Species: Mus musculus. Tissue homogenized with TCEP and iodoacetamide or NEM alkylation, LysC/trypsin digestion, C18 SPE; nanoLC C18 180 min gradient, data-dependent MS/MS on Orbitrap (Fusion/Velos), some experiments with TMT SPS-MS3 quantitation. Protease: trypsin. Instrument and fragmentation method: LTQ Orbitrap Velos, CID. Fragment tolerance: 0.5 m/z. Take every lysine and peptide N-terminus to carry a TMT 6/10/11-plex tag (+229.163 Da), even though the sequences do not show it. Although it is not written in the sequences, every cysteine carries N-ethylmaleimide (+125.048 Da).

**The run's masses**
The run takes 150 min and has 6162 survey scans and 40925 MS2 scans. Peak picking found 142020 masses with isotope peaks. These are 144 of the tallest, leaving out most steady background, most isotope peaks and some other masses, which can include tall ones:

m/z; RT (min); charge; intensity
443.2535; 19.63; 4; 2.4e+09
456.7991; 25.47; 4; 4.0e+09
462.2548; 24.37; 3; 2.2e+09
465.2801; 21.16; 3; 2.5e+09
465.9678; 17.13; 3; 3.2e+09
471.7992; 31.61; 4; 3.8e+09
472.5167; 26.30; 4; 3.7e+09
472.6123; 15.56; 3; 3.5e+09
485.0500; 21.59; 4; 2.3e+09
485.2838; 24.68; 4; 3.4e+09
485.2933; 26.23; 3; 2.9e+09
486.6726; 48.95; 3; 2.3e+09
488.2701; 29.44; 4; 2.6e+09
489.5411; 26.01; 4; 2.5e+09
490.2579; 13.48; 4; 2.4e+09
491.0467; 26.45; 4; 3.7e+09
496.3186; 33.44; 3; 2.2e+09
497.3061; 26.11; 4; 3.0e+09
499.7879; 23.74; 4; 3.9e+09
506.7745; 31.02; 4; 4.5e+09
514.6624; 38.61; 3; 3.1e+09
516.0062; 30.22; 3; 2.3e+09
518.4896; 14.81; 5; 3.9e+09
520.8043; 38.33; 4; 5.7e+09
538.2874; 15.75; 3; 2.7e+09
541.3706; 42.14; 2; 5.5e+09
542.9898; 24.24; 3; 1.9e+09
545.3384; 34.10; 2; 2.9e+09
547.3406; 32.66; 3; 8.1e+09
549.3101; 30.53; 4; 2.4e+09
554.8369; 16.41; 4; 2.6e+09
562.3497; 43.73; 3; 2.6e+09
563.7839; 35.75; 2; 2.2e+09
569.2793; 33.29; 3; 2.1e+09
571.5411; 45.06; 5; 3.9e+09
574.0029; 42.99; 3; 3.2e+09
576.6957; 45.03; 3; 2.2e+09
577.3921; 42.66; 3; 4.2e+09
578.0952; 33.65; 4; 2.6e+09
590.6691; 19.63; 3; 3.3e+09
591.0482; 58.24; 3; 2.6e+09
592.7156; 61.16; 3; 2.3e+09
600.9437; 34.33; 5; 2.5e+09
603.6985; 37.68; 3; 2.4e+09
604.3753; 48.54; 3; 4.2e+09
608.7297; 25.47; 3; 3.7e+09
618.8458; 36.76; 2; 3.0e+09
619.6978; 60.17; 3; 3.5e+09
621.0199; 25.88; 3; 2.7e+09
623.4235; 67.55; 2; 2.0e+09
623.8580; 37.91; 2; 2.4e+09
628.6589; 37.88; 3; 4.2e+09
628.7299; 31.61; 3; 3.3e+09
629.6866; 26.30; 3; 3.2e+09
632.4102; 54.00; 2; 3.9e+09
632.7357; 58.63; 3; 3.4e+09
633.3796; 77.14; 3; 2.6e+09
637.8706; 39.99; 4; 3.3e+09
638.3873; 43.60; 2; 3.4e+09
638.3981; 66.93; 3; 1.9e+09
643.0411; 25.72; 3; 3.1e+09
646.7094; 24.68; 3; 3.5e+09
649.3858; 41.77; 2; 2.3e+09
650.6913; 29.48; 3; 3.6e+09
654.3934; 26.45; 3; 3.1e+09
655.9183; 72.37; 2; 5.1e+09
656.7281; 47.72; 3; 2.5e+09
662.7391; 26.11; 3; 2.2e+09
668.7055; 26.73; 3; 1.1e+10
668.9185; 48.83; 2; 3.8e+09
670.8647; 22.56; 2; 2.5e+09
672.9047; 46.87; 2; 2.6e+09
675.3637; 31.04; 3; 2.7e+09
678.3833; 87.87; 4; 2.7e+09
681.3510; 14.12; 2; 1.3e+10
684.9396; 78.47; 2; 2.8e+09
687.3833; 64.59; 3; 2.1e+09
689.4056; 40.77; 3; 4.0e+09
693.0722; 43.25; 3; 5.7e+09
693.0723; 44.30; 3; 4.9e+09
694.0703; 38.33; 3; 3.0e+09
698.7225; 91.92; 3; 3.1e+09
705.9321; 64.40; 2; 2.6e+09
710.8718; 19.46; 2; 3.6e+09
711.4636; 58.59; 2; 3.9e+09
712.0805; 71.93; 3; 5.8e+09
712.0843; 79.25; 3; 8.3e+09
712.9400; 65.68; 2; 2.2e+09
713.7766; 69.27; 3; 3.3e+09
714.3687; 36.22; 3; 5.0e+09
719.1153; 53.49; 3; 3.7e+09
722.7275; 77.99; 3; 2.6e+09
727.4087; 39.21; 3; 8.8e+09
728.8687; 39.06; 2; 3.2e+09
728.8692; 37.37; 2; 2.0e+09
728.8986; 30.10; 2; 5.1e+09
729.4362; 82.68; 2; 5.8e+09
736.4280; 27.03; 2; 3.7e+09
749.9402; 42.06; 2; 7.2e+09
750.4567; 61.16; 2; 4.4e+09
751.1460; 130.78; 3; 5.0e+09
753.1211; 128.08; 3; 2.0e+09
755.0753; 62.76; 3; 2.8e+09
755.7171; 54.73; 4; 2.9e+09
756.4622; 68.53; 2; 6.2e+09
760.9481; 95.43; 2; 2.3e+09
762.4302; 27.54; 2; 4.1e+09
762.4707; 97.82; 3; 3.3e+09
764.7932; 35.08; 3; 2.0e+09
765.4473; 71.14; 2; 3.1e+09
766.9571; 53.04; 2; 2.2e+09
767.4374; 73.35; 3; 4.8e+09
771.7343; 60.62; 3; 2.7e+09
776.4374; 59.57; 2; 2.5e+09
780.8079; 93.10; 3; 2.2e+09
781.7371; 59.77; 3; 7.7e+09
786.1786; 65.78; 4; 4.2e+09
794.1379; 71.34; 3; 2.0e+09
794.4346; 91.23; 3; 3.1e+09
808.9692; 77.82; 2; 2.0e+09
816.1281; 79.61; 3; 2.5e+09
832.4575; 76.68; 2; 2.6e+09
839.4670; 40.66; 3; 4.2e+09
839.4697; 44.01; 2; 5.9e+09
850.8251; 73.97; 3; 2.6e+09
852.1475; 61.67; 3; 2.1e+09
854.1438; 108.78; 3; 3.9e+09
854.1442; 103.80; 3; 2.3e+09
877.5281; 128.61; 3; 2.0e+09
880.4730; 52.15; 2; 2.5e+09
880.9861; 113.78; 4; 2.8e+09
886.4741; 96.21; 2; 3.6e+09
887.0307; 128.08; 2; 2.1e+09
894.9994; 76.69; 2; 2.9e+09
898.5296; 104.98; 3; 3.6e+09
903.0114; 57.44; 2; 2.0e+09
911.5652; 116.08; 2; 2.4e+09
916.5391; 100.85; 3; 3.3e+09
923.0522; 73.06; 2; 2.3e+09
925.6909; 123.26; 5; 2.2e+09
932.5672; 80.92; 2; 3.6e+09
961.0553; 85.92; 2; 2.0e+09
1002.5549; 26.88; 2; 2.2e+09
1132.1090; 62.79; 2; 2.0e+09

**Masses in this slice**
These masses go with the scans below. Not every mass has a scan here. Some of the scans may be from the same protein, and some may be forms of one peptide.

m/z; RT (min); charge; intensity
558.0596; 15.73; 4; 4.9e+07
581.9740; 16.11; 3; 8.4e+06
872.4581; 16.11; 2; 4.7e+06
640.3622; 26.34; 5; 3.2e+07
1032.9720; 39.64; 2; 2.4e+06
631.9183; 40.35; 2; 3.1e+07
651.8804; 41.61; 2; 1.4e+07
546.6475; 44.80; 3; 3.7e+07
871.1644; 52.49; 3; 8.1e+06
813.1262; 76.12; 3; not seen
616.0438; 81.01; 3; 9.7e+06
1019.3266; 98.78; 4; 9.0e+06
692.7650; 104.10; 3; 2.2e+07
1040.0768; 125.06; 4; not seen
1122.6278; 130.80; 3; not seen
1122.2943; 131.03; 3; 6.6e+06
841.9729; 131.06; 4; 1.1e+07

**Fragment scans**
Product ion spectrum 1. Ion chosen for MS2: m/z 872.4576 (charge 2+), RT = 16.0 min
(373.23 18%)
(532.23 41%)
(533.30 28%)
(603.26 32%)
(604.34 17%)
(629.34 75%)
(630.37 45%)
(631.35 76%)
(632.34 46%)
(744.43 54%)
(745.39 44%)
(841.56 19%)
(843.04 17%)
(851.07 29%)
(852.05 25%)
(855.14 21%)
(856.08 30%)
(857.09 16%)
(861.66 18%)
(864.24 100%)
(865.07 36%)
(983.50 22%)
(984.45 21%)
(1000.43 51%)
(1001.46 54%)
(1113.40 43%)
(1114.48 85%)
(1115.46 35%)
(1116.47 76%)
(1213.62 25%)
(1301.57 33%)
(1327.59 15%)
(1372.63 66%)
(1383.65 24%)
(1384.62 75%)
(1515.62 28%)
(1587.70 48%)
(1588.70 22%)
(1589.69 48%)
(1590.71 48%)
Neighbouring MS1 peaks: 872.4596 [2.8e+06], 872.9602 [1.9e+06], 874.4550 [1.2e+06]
Assignments:
y3: 373.23
b3: 532.23
y6: 629.34
b4: 631.35
b5: 744.43
prec-NH3^2: 864.24
y10-NH3: 983.50
y10: 1000.43
y11: 1113.40
y14: 1383.65
Plausible peptides:
1. MGNVIQGGEGQAPTR, probability 90%
From: Acetyl-CoA acetyltransferase, mitochondrial (Acat1, Q8QZT1)

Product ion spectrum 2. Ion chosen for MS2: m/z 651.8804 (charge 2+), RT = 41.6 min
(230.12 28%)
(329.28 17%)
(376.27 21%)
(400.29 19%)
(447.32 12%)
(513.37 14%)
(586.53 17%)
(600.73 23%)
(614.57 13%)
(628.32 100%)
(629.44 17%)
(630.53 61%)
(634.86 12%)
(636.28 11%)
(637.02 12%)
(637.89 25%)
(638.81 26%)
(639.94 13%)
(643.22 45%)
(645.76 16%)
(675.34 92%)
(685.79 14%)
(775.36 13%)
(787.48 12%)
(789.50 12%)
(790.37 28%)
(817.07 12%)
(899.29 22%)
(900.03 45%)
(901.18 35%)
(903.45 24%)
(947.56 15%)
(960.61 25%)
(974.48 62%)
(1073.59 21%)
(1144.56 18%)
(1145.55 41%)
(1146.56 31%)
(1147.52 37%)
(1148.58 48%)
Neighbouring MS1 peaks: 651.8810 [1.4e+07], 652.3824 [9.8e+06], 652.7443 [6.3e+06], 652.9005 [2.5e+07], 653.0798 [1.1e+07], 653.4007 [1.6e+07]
Assignments:
y1: 376.27
b2: 400.29
y2: 447.32
b3: 513.37
b4: 628.32
b4+i: 629.44
prec-H2O^2: 643.22
y3: 675.34
y4: 790.37
y5: 903.45
Plausible peptides:
1. GLLDCAK, probability 99%
From: Mitochondrial adenyl nucleotide antiporter SLC25A23 (Slc25a23, Q6GQS1)

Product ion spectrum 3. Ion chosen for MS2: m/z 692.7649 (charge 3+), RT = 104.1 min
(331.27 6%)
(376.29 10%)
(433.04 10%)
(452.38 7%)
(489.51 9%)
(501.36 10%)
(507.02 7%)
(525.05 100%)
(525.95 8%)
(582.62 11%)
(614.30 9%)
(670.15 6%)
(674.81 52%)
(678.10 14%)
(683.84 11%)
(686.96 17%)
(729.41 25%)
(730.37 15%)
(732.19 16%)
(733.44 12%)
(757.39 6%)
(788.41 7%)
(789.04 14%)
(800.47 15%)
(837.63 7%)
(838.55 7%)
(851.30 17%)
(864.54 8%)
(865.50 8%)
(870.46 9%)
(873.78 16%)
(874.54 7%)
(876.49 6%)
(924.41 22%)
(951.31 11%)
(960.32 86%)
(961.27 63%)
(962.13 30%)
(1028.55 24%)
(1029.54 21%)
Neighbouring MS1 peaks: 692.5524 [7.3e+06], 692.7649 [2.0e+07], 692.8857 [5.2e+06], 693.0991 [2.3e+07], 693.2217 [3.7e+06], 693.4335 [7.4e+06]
Assignments:
b1: 331.27
y1: 376.29
y3^2: 433.04
y4^2: 489.51
b3: 501.36
y5^2: 525.05
y6^2 or y12^3: 582.62
b4: 614.30
y8^2: 674.81
prec-H2O^3: 686.96
b5: 729.41
b5+i: 730.37
y9^2: 732.19
y2: 733.44
y10^2: 788.41
b6: 800.47
b12^2: 851.30
y3: 864.54
y12^2: 873.78
b8: 1028.55
Plausible peptides:
1. TAVLDAIDALMKK, probability 99%
From: Ran GTPase-activating protein 1 (Rangap1, P46061)

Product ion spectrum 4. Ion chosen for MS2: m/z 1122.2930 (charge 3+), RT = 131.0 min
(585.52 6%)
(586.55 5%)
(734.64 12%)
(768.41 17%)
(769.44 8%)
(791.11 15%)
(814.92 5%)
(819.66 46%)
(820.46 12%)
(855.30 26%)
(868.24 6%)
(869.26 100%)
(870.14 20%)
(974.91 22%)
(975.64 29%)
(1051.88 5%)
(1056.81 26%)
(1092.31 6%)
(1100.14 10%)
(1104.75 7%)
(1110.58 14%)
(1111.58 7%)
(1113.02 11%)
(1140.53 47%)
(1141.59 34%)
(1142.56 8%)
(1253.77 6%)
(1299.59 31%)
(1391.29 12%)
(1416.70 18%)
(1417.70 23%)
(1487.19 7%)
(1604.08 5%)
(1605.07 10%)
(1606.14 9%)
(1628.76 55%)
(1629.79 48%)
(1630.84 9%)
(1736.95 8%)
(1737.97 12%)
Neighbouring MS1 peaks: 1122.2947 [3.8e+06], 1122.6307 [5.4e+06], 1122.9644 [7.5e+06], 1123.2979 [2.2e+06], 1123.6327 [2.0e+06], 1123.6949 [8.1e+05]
Assignments:
y5: 585.52
b8^2: 734.64
b4: 768.41
b4+i: 769.44
b9^2 or y19^3: 791.11
y14^2: 814.92
b10^2: 819.66
y15-H2O^2: 855.30
b11^2: 869.26
b13^2: 974.91
b14^2: 1056.81
b7: 1110.58
b7+i: 1111.58
b15^2: 1113.02
y10: 1140.53
y10+i: 1141.59
y11: 1253.77
y21^2: 1299.59
y12: 1416.70
y24^2: 1487.19
y14: 1628.76
y14+i: 1629.79
b11: 1736.95
Plausible peptides:
1. YFLDNLDKLGVPDYIPSQQDILLAR, probability 90%
From: Guanine nucleotide-binding protein subunit alpha-13 (Gna13, P27601)

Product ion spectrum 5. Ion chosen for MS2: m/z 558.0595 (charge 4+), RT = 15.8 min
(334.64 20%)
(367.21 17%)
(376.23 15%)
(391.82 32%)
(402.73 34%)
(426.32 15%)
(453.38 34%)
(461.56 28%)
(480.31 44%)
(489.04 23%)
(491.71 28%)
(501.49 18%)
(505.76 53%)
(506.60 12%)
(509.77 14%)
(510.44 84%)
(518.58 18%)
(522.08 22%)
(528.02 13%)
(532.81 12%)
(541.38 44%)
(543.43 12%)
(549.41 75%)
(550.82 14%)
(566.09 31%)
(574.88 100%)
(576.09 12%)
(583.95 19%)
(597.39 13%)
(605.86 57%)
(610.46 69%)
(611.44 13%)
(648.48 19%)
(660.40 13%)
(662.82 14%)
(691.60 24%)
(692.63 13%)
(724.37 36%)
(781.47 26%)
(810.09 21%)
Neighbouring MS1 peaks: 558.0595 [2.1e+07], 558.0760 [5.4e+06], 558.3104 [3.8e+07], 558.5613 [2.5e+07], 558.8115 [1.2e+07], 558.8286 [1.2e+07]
Assignments:
y1: 376.23
b5^2: 391.82
y4^2: 453.38
b2: 480.31
b6^2: 505.76
y5^2: 510.44
b7^2: 541.38
y6^2: 574.88
b8^2: 605.86
y7^2: 610.46
b9^2: 662.82
y8^2: 724.37
y9^2: 781.47
y10^2: 810.09
Plausible peptides:
1. IHMGNCAENTAKK, probability 99%
From: Acetyl-CoA acetyltransferase, mitochondrial (Acat1, Q8QZT1)

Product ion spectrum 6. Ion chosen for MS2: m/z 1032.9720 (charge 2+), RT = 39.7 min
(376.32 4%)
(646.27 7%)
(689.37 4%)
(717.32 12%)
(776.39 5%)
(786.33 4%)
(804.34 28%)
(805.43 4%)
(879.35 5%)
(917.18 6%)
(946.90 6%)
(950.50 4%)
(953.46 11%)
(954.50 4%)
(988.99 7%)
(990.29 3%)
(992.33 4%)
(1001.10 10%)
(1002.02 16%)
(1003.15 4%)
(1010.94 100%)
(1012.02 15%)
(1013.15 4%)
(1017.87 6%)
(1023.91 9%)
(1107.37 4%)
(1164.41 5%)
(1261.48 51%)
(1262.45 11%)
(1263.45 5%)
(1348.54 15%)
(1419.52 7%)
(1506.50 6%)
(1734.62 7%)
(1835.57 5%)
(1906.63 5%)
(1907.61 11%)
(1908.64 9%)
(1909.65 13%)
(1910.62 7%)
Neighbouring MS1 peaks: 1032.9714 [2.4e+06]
Assignments:
y1: 376.32
b3: 646.27
a4: 689.37
b4: 717.32
a5: 776.39
b5-H2O: 786.33
b5: 804.34
b5+i: 805.43
y5: 879.35
prec-H2O^2: 1023.91
y6: 1107.37
y7: 1164.41
y8: 1261.48
y8+i: 1262.45
y9: 1348.54
y10: 1419.52
y11: 1506.50
y12: 1734.62
Plausible peptides:
1. TCSASPGCCGSMK, probability 99%
From: Inositol-tetrakisphosphate 1-kinase (Itpk1, Q8BYN3)

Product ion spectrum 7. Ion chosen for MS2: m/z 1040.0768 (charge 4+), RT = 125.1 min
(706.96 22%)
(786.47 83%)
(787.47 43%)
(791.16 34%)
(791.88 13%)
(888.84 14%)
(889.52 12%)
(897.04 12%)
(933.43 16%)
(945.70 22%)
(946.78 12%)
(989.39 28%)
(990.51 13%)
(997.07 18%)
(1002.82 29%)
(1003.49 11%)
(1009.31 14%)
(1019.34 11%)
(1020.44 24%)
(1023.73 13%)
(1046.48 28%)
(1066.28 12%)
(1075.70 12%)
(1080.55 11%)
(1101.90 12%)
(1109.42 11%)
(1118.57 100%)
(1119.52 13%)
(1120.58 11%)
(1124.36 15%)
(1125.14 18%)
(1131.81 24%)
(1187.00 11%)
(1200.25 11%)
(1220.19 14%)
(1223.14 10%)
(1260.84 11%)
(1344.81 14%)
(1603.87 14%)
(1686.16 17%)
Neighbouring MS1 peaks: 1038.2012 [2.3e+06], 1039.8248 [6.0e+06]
Assignments:
b9^2: 706.96
y5: 786.47
y5+i: 787.47
b11^2: 791.16
y6: 933.43
b14^2: 945.70
b15^2 or y16-H2O^2: 989.39
y7-NH3: 1003.49
y7: 1020.44
b16-H2O^2: 1023.73
y19-H2O^2: 1125.14
b18^2: 1131.81
b22^2: 1344.81
b28^2: 1686.16
Plausible peptides:
1. KILDPNSGEPAPVLSSPTPTDLSTFLSFPSPEK via the M+1 peak, probability 90%
From: Ran GTPase-activating protein 1 (Rangap1, P46061)

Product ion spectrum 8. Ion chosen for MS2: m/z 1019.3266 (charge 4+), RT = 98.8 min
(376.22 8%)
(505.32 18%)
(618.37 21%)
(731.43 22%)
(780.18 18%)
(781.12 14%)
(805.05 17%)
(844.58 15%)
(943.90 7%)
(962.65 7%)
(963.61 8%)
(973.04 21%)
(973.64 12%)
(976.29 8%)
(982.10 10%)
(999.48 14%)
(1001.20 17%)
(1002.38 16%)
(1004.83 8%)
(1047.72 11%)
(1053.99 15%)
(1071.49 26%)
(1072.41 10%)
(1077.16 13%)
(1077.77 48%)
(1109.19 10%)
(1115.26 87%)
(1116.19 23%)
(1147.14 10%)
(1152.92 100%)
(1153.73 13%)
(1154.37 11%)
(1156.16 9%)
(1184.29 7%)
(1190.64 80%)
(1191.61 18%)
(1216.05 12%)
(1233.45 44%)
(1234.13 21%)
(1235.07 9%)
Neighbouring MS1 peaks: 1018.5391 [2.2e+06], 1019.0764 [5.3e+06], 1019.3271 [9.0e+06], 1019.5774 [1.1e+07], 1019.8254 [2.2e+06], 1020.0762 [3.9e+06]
Assignments:
y1: 376.22
y2: 505.32
y3: 618.37
y4: 731.43
b10^2: 780.18
y5: 844.58
b22^3: 943.90
b24^3: 982.10
b7-H2O: 999.48
b29^3: 1115.26
b30^3: 1152.92
b31^3: 1190.64
b19^2: 1216.05
b32^3: 1233.45
Plausible peptides:
1. IVVHMAHALKPGEFGLASICNGGGGASALLIEK via the M+1 peak, probability 85%
2. IVVHMAHALKPGEFGLASICN[Deamidated]GGGGASALLIEK, probability 5%
The extra dalton could be deamidation or an isotope peak.
From: Acetyl-CoA acetyltransferase, mitochondrial (Acat1, Q8QZT1)

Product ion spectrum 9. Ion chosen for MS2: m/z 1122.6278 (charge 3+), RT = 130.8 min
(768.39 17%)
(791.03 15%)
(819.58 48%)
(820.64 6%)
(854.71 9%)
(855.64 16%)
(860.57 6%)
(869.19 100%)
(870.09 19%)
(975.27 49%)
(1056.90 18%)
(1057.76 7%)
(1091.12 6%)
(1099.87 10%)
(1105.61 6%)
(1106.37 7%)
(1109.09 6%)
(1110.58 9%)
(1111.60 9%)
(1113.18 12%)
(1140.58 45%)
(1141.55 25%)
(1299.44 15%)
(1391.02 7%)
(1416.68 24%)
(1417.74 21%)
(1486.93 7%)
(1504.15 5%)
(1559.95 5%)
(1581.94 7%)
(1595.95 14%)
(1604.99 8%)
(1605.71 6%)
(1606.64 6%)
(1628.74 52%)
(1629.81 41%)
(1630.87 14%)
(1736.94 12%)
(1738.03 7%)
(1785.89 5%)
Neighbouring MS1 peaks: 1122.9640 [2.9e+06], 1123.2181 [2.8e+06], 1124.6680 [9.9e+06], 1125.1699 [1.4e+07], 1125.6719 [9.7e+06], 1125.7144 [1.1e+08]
Assignments:
b4: 768.39
b9^2 or y19^3: 791.03
b10^2: 819.58
y15-H2O^2: 855.64
b11^2: 869.19
b13^2: 975.27
b14^2: 1056.90
b7: 1110.58
b15^2: 1113.18
y10: 1140.58
y10+i: 1141.55
y21^2: 1299.44
b20^2: 1391.02
y12: 1416.68
y12+i: 1417.74
y24^2: 1486.93
b24^2: 1595.95
y14: 1628.74
y14+i: 1629.81
b11: 1736.94
b11+i: 1738.03
Plausible peptides:
1. YFLDNLDKLGVPDYIPSQQDILLAR via the M+1 peak, probability 95%
From: Guanine nucleotide-binding protein subunit alpha-13 (Gna13, P27601)

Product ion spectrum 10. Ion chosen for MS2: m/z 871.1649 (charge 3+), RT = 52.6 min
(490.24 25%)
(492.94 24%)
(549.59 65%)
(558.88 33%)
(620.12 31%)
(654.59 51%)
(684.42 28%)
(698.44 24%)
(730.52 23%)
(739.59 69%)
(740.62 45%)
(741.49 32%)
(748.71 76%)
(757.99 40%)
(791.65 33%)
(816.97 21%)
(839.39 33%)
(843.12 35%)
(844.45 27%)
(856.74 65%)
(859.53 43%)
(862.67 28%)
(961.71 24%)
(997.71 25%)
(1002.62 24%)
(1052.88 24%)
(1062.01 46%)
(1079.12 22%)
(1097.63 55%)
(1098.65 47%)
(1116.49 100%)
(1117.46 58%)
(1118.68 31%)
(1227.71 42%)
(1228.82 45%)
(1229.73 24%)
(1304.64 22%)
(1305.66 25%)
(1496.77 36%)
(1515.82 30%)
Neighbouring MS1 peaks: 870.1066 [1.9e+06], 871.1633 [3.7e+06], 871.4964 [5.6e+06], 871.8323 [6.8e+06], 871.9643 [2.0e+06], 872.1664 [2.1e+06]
Assignments:
y2: 490.24
b8^2: 492.94
b9^2: 549.59
y7^2: 558.88
b11^2: 654.59
b13^2: 748.71
y11^2: 757.99
y5: 791.65
y13^2: 843.12
b6: 856.74
b16^2: 961.71
y6-NH3: 1002.62
b18-H2O^2: 1052.88
b18^2: 1062.01
b9: 1097.63
b9+i: 1098.65
y7: 1116.49
y7+i: 1117.46
y9: 1304.64
Plausible peptides:
1. RQATLGAGLPISTPCTTVNK, probability 99%
From: Acetyl-CoA acetyltransferase, mitochondrial (Acat1, Q8QZT1)

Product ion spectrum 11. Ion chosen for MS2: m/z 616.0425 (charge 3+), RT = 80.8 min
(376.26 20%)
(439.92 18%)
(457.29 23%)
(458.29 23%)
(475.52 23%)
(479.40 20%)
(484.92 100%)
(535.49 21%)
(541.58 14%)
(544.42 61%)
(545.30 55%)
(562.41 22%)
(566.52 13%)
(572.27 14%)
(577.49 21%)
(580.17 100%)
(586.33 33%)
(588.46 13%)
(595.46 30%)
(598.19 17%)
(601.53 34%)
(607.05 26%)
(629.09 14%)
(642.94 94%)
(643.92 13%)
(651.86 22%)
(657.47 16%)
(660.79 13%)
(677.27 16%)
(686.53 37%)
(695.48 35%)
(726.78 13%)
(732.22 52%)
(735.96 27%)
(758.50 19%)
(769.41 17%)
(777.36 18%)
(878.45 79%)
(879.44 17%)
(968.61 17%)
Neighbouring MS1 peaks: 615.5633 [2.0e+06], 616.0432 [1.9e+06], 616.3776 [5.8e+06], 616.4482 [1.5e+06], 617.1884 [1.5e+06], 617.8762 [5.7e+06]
Assignments:
y1: 376.26
b6^2: 439.92
b7-H2O^2: 479.40
y7^2: 484.92
y8^2: 535.49
y3: 544.42
b9-H2O^2: 586.33
b9^2: 595.46
b10-H2O^2: 642.94
b10^2: 651.86
y4: 657.47
b11^2: 686.53
y5: 758.50
b5: 777.36
b6: 878.45
b6+i: 879.44
y7: 968.61
Plausible peptides:
1. FASEITPITIS[Dehydrated]VK, probability 65%
2. FASEITPIT[Dehydrated]ISVK, probability 15%
Same sequence; the site is what is uncertain.
From: Acetyl-CoA acetyltransferase, mitochondrial (Acat1, Q8QZT1)

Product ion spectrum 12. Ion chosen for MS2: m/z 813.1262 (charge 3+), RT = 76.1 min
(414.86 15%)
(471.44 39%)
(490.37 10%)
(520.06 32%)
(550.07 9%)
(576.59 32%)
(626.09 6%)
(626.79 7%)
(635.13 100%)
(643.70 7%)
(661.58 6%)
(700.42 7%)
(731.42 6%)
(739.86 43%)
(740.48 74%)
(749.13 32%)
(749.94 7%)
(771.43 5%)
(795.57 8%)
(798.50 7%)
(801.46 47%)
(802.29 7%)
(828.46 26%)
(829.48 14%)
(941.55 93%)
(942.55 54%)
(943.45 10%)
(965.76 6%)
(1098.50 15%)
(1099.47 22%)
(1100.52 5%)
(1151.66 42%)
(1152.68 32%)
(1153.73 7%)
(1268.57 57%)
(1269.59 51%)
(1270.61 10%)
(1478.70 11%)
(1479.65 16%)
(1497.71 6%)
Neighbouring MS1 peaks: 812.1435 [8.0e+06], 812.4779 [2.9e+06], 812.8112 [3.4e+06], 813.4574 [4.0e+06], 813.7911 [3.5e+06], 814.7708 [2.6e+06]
Assignments:
b7^2: 414.86
b8^2: 471.44
y2: 490.37
b9^2: 520.06
y7^2: 550.07
b10^2: 576.59
y9^2: 643.70
b12-H2O^2: 661.58
b5: 700.42
y11-H2O^2: 739.86
y11^2: 749.13
b6: 771.43
b7: 828.46
b7+i: 829.48
b8: 941.55
b8+i: 942.55
b17-H2O^2: 965.76
y7: 1098.50
b10: 1151.66
b10+i: 1152.68
y11-H2O: 1478.70
Plausible peptides:
1. QATLGAGLPISTPCT[Dehydrated]TVNK, probability 15%
2. QATLGAGLPISTPCTT[Dehydrated]VNK, probability 15%
Same sequence; the site is what is uncertain.
From: Acetyl-CoA acetyltransferase, mitochondrial (Acat1, Q8QZT1), if the peptide is right

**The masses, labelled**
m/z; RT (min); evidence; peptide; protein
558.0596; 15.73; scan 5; IHMGNCAENTAKK; Acat1
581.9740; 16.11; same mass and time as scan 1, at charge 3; MGNVIQGGEGQAPTR; Acat1
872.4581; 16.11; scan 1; MGNVIQGGEGQAPTR; Acat1
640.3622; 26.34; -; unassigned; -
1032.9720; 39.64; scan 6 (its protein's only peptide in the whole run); TCSASPGCCGSMK; Itpk1 (rests on one peptide)
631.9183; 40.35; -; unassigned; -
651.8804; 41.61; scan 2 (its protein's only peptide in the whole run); GLLDCAK; Slc25a23 (rests on one peptide)
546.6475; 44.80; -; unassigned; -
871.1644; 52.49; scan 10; RQATLGAGLPISTPCTTVNK; Acat1
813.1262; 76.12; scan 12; QATLGAGLPISTPCT[Dehydrated]TVNK (only a guess); Acat1, if the peptide is right
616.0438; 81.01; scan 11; FASEITPITIS[Dehydrated]VK (site uncertain); Acat1
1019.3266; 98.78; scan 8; IVVHMAHALKPGEFGLASICNGGGGASALLIEK via the M+1 peak; Acat1
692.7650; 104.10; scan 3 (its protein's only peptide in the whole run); TAVLDAIDALMKK; Rangap1 (rests on one peptide)
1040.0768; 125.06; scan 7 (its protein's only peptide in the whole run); KILDPNSGEPAPVLSSPTPTDLSTFLSFPSPEK via the M+1 peak; Rangap1 (rests on one peptide)
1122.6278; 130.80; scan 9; YFLDNLDKLGVPDYIPSQQDILLAR via the M+1 peak; Gna13
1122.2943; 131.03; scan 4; YFLDNLDKLGVPDYIPSQQDILLAR; Gna13
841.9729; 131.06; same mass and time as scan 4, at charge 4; YFLDNLDKLGVPDYIPSQQDILLAR; Gna13

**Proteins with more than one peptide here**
- Scans 1, 5, 8, 10 and 11: 5 peptides of Acetyl-CoA acetyltransferase, mitochondrial (Acat1, Q8QZT1). These scans cover residues 88-121, 188-200, 228-240 and 391-423 of its 424 residues. Scan 12 may belong here too.
- Scans 3 and 7: 2 peptides of Ran GTPase-activating protein 1 (Rangap1, P46061). These scans cover residues 415-447 and 490-502 of its 589 residues.